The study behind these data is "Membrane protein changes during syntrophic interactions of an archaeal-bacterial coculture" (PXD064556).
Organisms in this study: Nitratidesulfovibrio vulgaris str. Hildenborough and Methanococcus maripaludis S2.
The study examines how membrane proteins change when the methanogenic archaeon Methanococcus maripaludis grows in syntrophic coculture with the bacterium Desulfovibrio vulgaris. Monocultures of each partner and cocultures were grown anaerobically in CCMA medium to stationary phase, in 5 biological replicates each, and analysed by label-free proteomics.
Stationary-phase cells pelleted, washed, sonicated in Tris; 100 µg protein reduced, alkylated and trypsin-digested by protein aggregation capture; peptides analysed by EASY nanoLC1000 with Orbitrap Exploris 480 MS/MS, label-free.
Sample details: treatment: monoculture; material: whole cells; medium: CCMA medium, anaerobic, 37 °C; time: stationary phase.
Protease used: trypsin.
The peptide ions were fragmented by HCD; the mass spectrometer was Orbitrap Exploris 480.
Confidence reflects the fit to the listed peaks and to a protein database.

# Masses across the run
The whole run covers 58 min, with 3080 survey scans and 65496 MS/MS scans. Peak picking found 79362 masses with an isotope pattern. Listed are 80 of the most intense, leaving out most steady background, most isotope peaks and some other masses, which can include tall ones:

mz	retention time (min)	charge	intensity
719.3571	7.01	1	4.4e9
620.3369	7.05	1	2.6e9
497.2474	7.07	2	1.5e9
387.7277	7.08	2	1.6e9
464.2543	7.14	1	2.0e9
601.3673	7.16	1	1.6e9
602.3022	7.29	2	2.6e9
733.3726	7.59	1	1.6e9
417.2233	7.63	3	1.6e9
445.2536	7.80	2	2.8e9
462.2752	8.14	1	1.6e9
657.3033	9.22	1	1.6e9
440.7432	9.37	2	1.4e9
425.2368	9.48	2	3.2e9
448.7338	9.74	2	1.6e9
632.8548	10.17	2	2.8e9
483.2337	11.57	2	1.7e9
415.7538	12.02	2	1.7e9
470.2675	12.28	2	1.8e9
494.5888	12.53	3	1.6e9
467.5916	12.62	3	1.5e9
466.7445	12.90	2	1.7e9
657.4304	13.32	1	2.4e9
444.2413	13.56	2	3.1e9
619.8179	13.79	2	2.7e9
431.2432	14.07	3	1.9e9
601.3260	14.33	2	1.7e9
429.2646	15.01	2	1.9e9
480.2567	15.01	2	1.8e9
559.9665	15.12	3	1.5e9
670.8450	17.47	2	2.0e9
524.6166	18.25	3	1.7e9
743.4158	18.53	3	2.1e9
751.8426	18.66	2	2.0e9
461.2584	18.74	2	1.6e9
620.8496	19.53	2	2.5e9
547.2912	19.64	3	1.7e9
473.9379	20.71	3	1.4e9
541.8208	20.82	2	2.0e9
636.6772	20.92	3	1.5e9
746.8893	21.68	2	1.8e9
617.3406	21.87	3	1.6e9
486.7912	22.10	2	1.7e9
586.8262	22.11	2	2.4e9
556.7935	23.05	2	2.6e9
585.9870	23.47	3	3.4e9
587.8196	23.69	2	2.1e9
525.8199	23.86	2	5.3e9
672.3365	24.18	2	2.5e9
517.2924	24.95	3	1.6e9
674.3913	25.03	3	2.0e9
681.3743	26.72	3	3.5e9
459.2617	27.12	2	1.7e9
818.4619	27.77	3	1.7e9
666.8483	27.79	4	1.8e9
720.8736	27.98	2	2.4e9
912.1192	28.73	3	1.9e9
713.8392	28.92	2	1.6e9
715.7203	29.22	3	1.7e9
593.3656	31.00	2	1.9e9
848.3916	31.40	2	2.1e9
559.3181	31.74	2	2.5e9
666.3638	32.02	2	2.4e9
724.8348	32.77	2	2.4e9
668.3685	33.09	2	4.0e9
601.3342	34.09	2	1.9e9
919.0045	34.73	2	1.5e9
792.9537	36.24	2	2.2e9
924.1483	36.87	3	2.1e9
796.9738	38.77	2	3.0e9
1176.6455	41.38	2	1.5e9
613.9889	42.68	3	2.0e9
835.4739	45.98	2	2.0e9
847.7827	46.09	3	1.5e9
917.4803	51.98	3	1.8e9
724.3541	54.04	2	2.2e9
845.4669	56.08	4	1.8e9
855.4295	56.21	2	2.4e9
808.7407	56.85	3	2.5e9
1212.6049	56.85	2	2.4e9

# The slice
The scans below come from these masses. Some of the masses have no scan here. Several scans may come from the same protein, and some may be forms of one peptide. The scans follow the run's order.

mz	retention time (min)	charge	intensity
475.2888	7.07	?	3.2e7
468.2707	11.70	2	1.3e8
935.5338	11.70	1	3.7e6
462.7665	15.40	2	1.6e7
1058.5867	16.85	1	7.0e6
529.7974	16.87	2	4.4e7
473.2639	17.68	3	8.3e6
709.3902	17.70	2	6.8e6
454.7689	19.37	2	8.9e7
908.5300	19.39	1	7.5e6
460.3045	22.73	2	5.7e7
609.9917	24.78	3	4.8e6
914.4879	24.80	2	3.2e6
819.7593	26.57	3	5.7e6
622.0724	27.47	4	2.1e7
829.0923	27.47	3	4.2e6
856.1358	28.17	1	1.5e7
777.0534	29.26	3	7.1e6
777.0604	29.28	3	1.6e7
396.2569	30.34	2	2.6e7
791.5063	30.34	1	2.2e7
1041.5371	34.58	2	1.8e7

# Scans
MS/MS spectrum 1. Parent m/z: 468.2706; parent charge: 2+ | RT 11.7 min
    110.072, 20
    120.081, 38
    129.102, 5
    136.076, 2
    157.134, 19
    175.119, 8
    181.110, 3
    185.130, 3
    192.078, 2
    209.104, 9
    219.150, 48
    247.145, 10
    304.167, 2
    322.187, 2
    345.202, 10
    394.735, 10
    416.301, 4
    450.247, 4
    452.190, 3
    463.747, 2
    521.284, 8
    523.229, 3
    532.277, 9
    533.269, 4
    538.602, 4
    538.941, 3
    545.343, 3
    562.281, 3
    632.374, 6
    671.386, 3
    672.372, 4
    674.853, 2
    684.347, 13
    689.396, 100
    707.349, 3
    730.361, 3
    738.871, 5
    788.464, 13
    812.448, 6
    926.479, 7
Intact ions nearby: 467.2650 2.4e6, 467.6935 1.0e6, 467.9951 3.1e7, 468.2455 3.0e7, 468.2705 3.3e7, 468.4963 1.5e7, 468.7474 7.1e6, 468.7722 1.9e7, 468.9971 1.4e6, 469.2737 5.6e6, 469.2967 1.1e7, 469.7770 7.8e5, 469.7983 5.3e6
Peak identities: F immonium (120.081); y1 (175.119); a2 (219.150); b2 (247.145); b3 (304.167); y6(2+) (345.202); y7(2+) (394.735); y3 (416.301); y4 (545.343); y5 (632.374); y6-18 (671.386); y6-17 (672.372); y6 (689.396); y7 (788.464)
Likeliest peptide: FVGSELKR
P(correct): 0.99
Lower-ranked matches: none

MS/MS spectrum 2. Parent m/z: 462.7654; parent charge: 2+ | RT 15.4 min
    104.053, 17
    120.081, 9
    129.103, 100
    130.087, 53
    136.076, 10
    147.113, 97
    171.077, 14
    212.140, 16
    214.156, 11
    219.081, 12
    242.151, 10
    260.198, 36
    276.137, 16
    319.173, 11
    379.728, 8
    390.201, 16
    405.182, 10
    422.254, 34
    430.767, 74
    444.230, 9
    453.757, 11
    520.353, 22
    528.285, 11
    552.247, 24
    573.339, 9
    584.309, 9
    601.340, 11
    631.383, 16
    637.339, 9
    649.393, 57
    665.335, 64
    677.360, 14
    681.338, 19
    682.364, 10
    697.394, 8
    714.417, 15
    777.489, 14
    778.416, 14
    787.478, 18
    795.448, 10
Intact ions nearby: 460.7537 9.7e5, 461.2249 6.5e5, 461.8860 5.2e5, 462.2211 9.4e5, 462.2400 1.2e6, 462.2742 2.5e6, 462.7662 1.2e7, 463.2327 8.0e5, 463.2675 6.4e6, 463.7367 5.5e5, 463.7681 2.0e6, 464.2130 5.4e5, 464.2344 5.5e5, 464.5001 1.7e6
Peak identities: M immonium (104.053); F immonium (120.081); y1-18 (129.103); y1-17 (130.087); y1 (147.113); b2-64 (212.140); y2 (260.198); b2 (276.137); internal EFI (390.201); b3 (405.182); precursor-64(2+) (430.767); precursor-18(2+) (453.757); y4 (520.353); b4 (552.247); b5-64 (601.340); y5-18 (631.383); a5 (637.339); y5 (649.393); b5 (665.335); b6-64 (714.417); y6 (777.489); b6 (778.416)
Likeliest peptide: M[Oxidation]KEFIIK
P(correct): 0.99
Lower-ranked matches: none

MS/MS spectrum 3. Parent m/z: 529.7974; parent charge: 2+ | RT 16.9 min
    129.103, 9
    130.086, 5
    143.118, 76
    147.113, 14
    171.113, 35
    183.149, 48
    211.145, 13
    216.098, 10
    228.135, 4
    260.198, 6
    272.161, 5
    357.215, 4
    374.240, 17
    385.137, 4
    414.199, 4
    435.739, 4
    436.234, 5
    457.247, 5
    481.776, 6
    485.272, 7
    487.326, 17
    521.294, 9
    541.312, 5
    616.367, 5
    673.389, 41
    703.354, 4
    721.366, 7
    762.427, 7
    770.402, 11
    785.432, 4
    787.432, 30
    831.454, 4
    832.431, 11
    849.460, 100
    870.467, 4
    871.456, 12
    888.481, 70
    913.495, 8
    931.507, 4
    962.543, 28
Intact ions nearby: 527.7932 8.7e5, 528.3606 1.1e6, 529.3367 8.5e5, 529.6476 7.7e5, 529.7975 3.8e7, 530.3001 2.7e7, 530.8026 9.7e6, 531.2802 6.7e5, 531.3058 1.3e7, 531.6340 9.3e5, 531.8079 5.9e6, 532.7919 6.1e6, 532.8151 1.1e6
Peak identities: y1-18 (129.103); y1-17 (130.086); a2 (143.118); y1 (147.113); b2 (171.113); internal TN (216.098); internal IN (228.135); y2 (260.198); b3 (272.161); y3-17 (357.215); y3 (374.240); internal NGEI (414.199); y8-18(2+) (435.739); y8-17(2+) (436.234); y9-18(2+) (485.272); y4 (487.326); y5 (616.367); y6 (673.389); y7-17 (770.402); y7 (787.432); y8-18 (870.467); y8-17 (871.456); y8 (888.481)
Likeliest peptide: AVTNGEINLK
P(correct): 0.99
Lower-ranked matches: none

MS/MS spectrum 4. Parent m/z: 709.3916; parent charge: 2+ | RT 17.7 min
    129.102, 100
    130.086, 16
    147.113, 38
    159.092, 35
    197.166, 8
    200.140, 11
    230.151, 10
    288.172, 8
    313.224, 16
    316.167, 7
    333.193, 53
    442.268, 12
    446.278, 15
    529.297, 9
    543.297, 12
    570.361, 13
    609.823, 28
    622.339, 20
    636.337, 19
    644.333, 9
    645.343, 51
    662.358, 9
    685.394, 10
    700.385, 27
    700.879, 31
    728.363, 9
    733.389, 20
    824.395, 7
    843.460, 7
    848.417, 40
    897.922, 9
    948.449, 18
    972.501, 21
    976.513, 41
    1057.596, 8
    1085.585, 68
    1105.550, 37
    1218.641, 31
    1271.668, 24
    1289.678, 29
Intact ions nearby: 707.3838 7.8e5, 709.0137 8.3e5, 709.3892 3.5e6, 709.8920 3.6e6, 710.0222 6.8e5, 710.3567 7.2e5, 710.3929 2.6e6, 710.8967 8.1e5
Peak identities: y1-18 (129.102); y1-17 (130.086); y1 (147.113); W immonium (159.092); b2 (200.140); b3 (313.224); y2-17 (316.167); y2 (333.193); b4 (442.268); y3 (446.278); b10(2+) (543.297); b5 (570.361); y10(2+) (609.823); b11(2+) (636.337); y11(2+) (645.343); y5 (662.358); b6 (685.394); precursor-18(2+) (700.385); precursor-17(2+) (700.879); y6 (733.389); b8 (843.460); y7 (848.417); b9 (972.501); y8 (976.513); a10 (1057.596); b10 (1085.585); y9 (1105.550); y10 (1218.641); b11 (1271.668); y11 (1289.678)
Likeliest peptide: KALEKDASELWK
P(correct): 0.99
Lower-ranked matches: none

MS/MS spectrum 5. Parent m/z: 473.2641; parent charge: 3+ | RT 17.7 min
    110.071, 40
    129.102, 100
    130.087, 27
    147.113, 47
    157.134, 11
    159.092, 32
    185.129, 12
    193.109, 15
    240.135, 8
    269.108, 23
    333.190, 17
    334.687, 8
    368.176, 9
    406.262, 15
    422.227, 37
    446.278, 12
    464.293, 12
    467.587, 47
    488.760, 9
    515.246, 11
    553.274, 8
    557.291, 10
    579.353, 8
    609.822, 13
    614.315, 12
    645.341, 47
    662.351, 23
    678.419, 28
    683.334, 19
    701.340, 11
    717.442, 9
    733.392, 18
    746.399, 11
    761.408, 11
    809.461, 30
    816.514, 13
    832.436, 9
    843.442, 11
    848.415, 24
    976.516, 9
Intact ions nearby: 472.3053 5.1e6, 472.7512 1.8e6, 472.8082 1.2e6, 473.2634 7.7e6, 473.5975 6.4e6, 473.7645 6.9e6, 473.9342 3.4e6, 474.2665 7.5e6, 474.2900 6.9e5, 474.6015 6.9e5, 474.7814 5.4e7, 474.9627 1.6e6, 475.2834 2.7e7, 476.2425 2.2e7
Same neutral mass as scan 4, at another charge and at about the same time. Recurring here: scan 4's y2, y3, y5, y6, y7, y8, y10(2+) and y11(2+).
Peak identities: y1-18 (129.102); y1-17 (130.087); y1 (147.113); internal AL-28 (157.134); W immonium (159.092); internal AL (185.129); y2 (333.190); b6-17(2+) (334.687); b8(2+) (422.227); y3 (446.278); precursor-17(3+) (467.587); y8(2+) (488.760); y9(2+) (553.274); y10(2+) (609.822); y11(2+) (645.341); y5 (662.351); y6 (733.392); b8 (843.442); y7 (848.415); y8 (976.516)
Likeliest peptide: KALEKDASELWK
P(correct): 0.99
Lower-ranked matches: none

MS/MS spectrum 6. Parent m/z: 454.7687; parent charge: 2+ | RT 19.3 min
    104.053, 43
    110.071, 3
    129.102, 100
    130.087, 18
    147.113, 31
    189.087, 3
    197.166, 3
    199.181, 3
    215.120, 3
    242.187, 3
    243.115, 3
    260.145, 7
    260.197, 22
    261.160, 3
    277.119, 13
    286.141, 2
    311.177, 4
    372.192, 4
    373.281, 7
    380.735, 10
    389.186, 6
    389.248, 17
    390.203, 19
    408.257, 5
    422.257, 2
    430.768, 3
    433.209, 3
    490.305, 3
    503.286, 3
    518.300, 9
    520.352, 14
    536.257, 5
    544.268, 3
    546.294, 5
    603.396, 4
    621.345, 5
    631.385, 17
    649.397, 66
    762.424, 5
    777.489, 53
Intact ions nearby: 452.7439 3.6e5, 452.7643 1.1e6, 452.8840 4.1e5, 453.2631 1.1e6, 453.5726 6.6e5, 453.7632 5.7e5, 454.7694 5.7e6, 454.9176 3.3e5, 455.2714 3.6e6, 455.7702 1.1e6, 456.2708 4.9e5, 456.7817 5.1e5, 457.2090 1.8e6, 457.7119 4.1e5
Compared with scan 2, the neutral mass is about 15.99 Da lighter. The peaks in common include that scan's y1, y2, y4, y5 and y6. Moved by the same mass: scan 2's b2 to 260.145, b3 to 389.186, b4 to 536.257, b6 to 762.424.
Peak identities: M immonium (104.053); y1-18 (129.102); y1-17 (130.087); y1 (147.113); y2-18 (242.187); b2-17 (243.115); b2 (260.145); y2 (260.197); internal FI (261.160); internal EF (277.119); internal EFI-18 (372.192); y3 (373.281); y6-17(2+) (380.735); b3 (389.186); y6(2+) (389.248); internal EFI (390.203); internal EFII (503.286); internal KEFI (518.300); y4 (520.352); b4 (536.257); y5-18 (631.385); y5 (649.397); b6 (762.424); y6 (777.489)
Likeliest peptide: MKEFIIK
P(correct): 0.99
Lower-ranked matches: none

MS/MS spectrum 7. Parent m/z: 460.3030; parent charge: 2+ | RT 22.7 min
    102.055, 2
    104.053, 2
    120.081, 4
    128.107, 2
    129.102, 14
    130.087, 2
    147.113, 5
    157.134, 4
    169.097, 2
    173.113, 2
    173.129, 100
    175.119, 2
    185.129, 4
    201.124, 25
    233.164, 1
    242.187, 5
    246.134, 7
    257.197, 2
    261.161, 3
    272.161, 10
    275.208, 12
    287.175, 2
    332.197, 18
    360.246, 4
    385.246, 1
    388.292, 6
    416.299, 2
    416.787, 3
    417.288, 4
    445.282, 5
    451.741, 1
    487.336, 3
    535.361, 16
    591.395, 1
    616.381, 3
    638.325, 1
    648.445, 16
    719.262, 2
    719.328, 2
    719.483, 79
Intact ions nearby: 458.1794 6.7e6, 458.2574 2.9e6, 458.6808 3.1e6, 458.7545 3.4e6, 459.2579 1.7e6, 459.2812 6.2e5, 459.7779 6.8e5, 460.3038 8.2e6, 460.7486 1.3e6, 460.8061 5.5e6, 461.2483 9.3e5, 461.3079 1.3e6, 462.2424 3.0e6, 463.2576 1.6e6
Peak identities: F immonium (120.081); y1-18 (129.102); y1-17 (130.087); y1 (147.113); internal IA-28 (157.134); a2 (173.129); internal IA (185.129); b2 (201.124); internal LF-28 (233.164); internal IK (242.187); y2-18 (257.197); internal LF (261.161); b3 (272.161); y2 (275.208); internal ALF (332.197); y6(2+) (360.246); b4 (385.246); y3 (388.292); y7(2+) (416.787); internal IALF (445.282); y4 (535.361); y5 (648.445); y6 (719.483)
Likeliest peptide: SIALFIKK
P(correct): 0.99
Lower-ranked matches: none

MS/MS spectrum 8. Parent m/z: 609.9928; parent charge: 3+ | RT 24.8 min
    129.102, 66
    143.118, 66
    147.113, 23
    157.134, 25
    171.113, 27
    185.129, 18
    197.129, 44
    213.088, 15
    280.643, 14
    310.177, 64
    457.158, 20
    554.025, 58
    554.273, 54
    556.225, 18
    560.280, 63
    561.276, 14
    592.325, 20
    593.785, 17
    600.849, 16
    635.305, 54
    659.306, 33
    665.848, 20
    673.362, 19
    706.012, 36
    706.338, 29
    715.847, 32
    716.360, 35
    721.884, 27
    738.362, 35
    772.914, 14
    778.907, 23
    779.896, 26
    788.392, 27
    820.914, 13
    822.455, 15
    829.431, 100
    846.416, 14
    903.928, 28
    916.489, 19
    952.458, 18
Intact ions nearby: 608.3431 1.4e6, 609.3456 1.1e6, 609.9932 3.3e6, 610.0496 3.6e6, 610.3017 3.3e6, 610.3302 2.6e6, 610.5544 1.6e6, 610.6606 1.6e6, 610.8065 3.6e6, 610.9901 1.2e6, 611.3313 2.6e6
Peak identities: a2 (143.118); b2 (171.113); y6(2+) (280.643); y6 (560.280); y7 (673.362); y14(2+) (721.884); y15(2+) (778.907); y8 (788.392); y16-17(2+) (820.914); y16(2+) (829.431); y9 (916.489)
Likeliest peptide: AVTNGEINLKDLPGSSGR
P(correct): 0.90
Lower-ranked matches: none

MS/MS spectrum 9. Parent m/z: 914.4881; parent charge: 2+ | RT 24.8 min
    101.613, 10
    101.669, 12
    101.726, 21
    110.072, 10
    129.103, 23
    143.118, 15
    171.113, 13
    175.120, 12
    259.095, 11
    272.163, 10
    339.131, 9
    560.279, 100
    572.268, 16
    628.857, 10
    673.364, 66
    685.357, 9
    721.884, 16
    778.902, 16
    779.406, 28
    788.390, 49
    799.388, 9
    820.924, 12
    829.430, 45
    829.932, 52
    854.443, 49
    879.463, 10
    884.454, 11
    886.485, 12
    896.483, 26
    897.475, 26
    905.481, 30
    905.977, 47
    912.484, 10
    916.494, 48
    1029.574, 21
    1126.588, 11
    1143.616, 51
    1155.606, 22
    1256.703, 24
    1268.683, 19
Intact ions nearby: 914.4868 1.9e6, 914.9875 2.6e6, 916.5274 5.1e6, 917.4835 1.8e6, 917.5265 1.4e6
Same neutral mass as scan 8, in a different charge state and at about the same time. Recurring here: scan 8's b2, y6, y7, y8, y9, y14(2+), y15(2+) and y16(2+).
Peak identities: a2 (143.118); b2 (171.113); y1 (175.120); b3 (272.163); y6 (560.279); b6 (572.268); y12(2+) (628.857); y7 (673.364); b7 (685.357); y14(2+) (721.884); y15(2+) (778.902); y15(2+) iso1 (779.406); y8 (788.390); b8 (799.388); y16-17(2+) (820.924); y16(2+) (829.430); y16(2+) iso1 (829.932); precursor-18(2+) (905.481); precursor-17(2+) (905.977); b9 (912.484); y9 (916.494); y10 (1029.574); y11-17 (1126.588); y11 (1143.616); b11 (1155.606); y12 (1256.703); b12 (1268.683)
Likeliest peptide: AVTNGEINLKDLPGSSGR
P(correct): 0.99
Lower-ranked matches: none

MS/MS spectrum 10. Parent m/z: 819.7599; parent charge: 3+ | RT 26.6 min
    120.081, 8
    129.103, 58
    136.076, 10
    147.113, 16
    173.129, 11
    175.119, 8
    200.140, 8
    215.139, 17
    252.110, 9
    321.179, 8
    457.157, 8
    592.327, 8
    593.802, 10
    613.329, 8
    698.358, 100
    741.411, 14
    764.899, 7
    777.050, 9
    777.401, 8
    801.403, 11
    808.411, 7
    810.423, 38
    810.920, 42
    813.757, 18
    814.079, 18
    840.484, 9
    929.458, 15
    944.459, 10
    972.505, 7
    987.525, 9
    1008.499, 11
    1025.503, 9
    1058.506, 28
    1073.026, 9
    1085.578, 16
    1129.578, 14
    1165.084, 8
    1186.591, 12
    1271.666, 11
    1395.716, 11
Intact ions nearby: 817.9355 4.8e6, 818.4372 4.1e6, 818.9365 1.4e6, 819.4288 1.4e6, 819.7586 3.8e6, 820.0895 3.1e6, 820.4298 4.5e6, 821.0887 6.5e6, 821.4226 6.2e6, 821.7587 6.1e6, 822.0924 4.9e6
Against scan 5, this peptide measures about 1039.49 Da heavier. The peaks in common include that scan's y1. Shifted by that mass, divided by the ion's charge: scan 5's y8(2+) to 1008.499 (y18(2+) here), y9(2+) to 1073.026 (y19(2+) here), y10(2+) to 1129.578 (y20(2+) here), y11(2+) to 1165.084 (y21(2+) here).
Peak identities: y1-18 (129.103); Y immonium (136.076); y1 (147.113); b2 (200.140); y3 (321.179); y11(2+) (593.802); b13(2+) (764.899); b14(2+) (808.411); precursor-18(3+) (813.757); precursor-17(3+) (814.079); y9 (929.458); y17(2+) (944.459); b9 (972.505); b18(2+) (987.525); y18(2+) (1008.499); y10 (1058.506); y19(2+) (1073.026); b10 (1085.578); y20(2+) (1129.578); y21(2+) (1165.084); y11 (1186.591); b11 (1271.666)
Likeliest peptide: KALEKDASELWKESTSGIYSSK
P(correct): 0.99
Lower-ranked matches: none

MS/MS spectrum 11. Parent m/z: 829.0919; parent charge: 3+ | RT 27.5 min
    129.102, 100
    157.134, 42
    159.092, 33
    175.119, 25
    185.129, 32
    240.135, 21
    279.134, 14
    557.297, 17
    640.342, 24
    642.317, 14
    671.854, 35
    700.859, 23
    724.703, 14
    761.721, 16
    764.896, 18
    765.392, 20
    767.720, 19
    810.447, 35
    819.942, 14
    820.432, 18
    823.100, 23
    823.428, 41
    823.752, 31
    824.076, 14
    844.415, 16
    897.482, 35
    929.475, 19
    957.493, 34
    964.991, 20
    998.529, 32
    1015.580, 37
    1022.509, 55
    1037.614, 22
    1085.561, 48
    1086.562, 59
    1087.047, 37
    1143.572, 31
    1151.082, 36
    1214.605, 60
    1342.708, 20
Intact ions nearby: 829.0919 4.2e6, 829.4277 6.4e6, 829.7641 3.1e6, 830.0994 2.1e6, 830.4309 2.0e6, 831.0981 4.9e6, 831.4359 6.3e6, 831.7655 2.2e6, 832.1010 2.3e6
Peak identities: a2 (157.134); W immonium (159.092); y1 (175.119); b2 (185.129); b5 (557.297); y5 (640.342); y12(2+) (671.854); b12(2+) (700.859); y19(3+) (724.703); y13(2+) (764.896); y13(2+) iso1 (765.392); y20(3+) (767.720); y7 (810.447); b8 (844.415); y8 (897.482); y16(2+) (929.475); b9 (957.493); y17(2+) (964.991); y9 (998.529); y18(2+) (1022.509); y10 (1085.561); y19(2+) (1086.562); b10 (1143.572); y20(2+) (1151.082); y11 (1214.605); y12 (1342.708)
Likeliest peptide: ALEKDASELWKESTSGIYSSKR
P(correct): 0.99
Lower-ranked matches: none

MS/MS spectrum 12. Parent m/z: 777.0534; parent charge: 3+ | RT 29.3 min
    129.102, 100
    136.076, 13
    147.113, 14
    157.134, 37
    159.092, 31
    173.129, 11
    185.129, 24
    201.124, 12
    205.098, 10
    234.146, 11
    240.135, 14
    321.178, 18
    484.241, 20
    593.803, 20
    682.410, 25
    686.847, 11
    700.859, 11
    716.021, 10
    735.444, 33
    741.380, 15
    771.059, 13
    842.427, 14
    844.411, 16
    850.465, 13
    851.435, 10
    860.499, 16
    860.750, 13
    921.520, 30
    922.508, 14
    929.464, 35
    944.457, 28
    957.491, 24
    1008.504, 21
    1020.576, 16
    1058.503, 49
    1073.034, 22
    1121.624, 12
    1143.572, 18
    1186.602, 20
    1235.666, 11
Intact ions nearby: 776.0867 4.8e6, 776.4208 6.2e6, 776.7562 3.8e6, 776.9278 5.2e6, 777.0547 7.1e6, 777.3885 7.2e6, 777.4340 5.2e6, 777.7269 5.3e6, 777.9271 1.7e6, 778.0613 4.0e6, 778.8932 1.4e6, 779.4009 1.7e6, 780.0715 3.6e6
Relative to scan 10, this peptide measures about 128.12 Da lighter. The peaks in common include scan 10's y3, y9, y10, y11, y11(2+), y17(2+), y18(2+) and y19(2+). Moved by the same mass: that scan's b11 to 1143.572 (b10 here).
Peak identities: y1-18 (129.102); Y immonium (136.076); y1 (147.113); a2 (157.134); W immonium (159.092); b2 (185.129); y2 (234.146); y3 (321.178); y4 (484.241); y11(2+) (593.803); y12(2+) (686.847); b12(2+) (700.859); y7 (741.380); precursor-18(3+) (771.059); y8 (842.427); b8 (844.411); y9 (929.464); y17(2+) (944.457); b9 (957.491); y18(2+) (1008.504); y10 (1058.503); y19(2+) (1073.034); b10 (1143.572); y11 (1186.602)
Likeliest peptide: ALEKDASELWKESTSGIYSSK
P(correct): 0.90
Lower-ranked matches: none

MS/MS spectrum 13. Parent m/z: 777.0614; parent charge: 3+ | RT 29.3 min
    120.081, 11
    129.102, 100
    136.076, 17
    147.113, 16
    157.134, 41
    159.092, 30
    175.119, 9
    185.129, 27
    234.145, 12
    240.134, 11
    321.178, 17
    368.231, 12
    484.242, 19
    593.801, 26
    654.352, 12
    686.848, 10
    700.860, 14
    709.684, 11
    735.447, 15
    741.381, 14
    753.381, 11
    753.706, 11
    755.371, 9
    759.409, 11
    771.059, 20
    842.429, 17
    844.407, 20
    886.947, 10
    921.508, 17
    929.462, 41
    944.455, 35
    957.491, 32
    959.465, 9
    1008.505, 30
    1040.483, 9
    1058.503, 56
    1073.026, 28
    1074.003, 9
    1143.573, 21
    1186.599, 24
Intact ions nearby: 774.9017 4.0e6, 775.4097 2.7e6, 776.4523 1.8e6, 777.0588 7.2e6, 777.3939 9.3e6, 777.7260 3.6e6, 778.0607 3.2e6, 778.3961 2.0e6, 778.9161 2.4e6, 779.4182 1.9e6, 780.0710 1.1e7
The same precursor as scan 12 and at about the same time. Shared peaks include scan 12's y9, y10, y11, y11(2+), y12(2+), y17(2+), y18(2+) and y19(2+).
Peak identities: y1-18 (129.102); Y immonium (136.076); y1 (147.113); a2 (157.134); W immonium (159.092); b2 (185.129); y2 (234.145); y3 (321.178); y4 (484.242); y11(2+) (593.801); y6 (654.352); y12(2+) (686.848); b12(2+) (700.860); y7 (741.381); y20(3+) (753.381); precursor-18(3+) (771.059); y8 (842.429); b8 (844.407); y16(2+) (886.947); y9 (929.462); y17(2+) (944.455); b9 (957.491); y18(2+) (1008.505); y10 (1058.503); y19(2+) (1073.026); b10 (1143.573); y11 (1186.599)
Likeliest peptide: ALEKDASELWKESTSGIYSSK
P(correct): 0.99
Lower-ranked matches: none

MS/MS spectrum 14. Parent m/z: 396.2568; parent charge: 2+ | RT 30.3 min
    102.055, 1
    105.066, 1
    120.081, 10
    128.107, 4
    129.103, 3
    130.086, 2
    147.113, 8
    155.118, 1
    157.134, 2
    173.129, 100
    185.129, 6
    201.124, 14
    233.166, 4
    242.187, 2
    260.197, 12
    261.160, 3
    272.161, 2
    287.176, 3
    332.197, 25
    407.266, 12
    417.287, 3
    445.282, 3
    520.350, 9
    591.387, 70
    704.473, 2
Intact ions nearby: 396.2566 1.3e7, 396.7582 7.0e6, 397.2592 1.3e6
Against scan 7, the neutral mass is about 128.09 Da lighter. The peaks in common include that scan's b2, b3 and y1. Moved by the same mass: that scan's y3 to 260.197 (y2 here), y4 to 407.266 (y3 here), y5 to 520.350 (y4 here), y6 to 591.387 (y5 here).
Peak identities: F immonium (120.081); y1-18 (129.103); y1-17 (130.086); y1 (147.113); internal IA-28 (157.134); a2 (173.129); internal IA (185.129); b2 (201.124); internal LF-28 (233.166); y2-18 (242.187); y2 (260.197); internal LF (261.160); b3 (272.161); internal ALF (332.197); y3 (407.266); internal IALF (445.282); y4 (520.350); y5 (591.387); y6 (704.473)
Likeliest peptide: SIALFIK
P(correct): 0.99
Lower-ranked matches: none

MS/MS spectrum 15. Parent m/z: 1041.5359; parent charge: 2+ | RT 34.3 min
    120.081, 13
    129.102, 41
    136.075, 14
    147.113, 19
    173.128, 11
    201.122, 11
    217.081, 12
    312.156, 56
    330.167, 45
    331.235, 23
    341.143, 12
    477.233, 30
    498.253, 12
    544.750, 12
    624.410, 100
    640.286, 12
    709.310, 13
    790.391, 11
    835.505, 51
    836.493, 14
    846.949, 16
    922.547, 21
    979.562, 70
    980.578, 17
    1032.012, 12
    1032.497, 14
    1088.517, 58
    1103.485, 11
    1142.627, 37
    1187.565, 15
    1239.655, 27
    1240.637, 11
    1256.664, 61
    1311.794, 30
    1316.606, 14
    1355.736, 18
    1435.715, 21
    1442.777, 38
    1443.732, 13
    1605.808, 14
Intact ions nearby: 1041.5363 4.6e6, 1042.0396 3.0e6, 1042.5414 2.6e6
Peak identities: F immonium (120.081); y1-18 (129.102); Y immonium (136.075); y1 (147.113); b2 (217.081); b3-18 (312.156); b3 (330.167); y3 (331.235); b4 (477.233); y6 (624.410); b5 (640.286); b6-18 (709.310); y8 (835.505); y9 (922.547); y10 (979.562); b9 (1103.485); y11 (1142.627); y12-17 (1239.655); y12 (1256.664); y13 (1355.736); y14 (1442.777); y15 (1605.808)
Likeliest peptide: DTIFYSVNYGSPNPPVALK
P(correct): 0.99
Lower-ranked matches: none

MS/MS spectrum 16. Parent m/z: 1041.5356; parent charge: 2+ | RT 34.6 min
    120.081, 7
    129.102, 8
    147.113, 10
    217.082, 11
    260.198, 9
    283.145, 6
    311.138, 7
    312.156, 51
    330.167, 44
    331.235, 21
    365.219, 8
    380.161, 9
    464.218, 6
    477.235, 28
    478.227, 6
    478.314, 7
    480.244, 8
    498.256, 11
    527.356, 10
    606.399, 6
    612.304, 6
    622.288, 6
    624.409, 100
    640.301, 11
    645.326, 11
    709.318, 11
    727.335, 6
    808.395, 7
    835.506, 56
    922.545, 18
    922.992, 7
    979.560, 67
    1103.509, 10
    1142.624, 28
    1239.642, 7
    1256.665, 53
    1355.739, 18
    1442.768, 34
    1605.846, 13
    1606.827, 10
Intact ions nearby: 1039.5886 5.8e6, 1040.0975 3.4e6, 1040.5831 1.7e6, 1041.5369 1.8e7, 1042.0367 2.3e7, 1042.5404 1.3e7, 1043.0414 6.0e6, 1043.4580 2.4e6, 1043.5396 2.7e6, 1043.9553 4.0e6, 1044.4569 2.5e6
The same precursor as scan 15 and at about the same time. Shared peaks include scan 15's y6, y8, y9, y10, y11, y12, y13 and y14.
Peak identities: F immonium (120.081); y1-18 (129.102); y1 (147.113); b2 (217.082); y2 (260.198); internal FY-28 (283.145); internal FY (311.138); b3-18 (312.156); b3 (330.167); y3 (331.235); internal PPVA (365.219); internal YSVN (464.218); b4 (477.235); y5 (527.356); a5 (612.304); b5-18 (622.288); y6 (624.409); b5 (640.301); b6-18 (709.318); b6 (727.335); b7-18 (808.395); y8 (835.506); y9 (922.545); y10 (979.560); b9 (1103.509); y11 (1142.624); y12-17 (1239.642); y12 (1256.665); y13 (1355.739); y14 (1442.768); y15 (1605.846)
Likeliest peptide: DTIFYSVNYGSPNPPVALK
P(correct): 0.99
Lower-ranked matches: none

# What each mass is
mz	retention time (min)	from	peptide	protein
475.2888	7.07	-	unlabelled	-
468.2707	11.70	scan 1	FVGSELKR	trmY
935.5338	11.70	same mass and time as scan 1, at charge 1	FVGSELKR	trmY
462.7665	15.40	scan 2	M[Oxidation]KEFIIK	trmY
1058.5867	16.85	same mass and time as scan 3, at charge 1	AVTNGEINLK	trmY
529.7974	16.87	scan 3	AVTNGEINLK	trmY
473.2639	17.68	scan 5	KALEKDASELWK	trmY
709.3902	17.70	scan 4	KALEKDASELWK	trmY
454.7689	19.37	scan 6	MKEFIIK	trmY
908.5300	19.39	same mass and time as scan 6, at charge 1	MKEFIIK	trmY
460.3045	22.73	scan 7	SIALFIKK	trmY
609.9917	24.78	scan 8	AVTNGEINLKDLPGSSGR	trmY
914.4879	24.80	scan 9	AVTNGEINLKDLPGSSGR	trmY
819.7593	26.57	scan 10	KALEKDASELWKESTSGIYSSK	trmY
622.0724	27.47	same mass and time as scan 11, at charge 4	ALEKDASELWKESTSGIYSSKR	trmY
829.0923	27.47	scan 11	ALEKDASELWKESTSGIYSSKR	trmY
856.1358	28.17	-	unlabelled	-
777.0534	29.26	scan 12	ALEKDASELWKESTSGIYSSK	trmY
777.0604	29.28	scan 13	ALEKDASELWKESTSGIYSSK	trmY
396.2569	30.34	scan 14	SIALFIK	trmY
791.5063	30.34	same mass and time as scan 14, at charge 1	SIALFIK	trmY
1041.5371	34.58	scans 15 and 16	DTIFYSVNYGSPNPPVALK	trmY

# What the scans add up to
- Scans 1, 2, 3, 4, 5, 6, 7, 8, 9, 10, 11, 12, 13, 14, 15 and 16: 11 peptides of tRNA (pseudouridine(54)-N(1))-methyltransferase (trmY, Q6LYR4). These scans cover residues 1-7, 11-28, 49-75 and 82-111 of its 200 residues.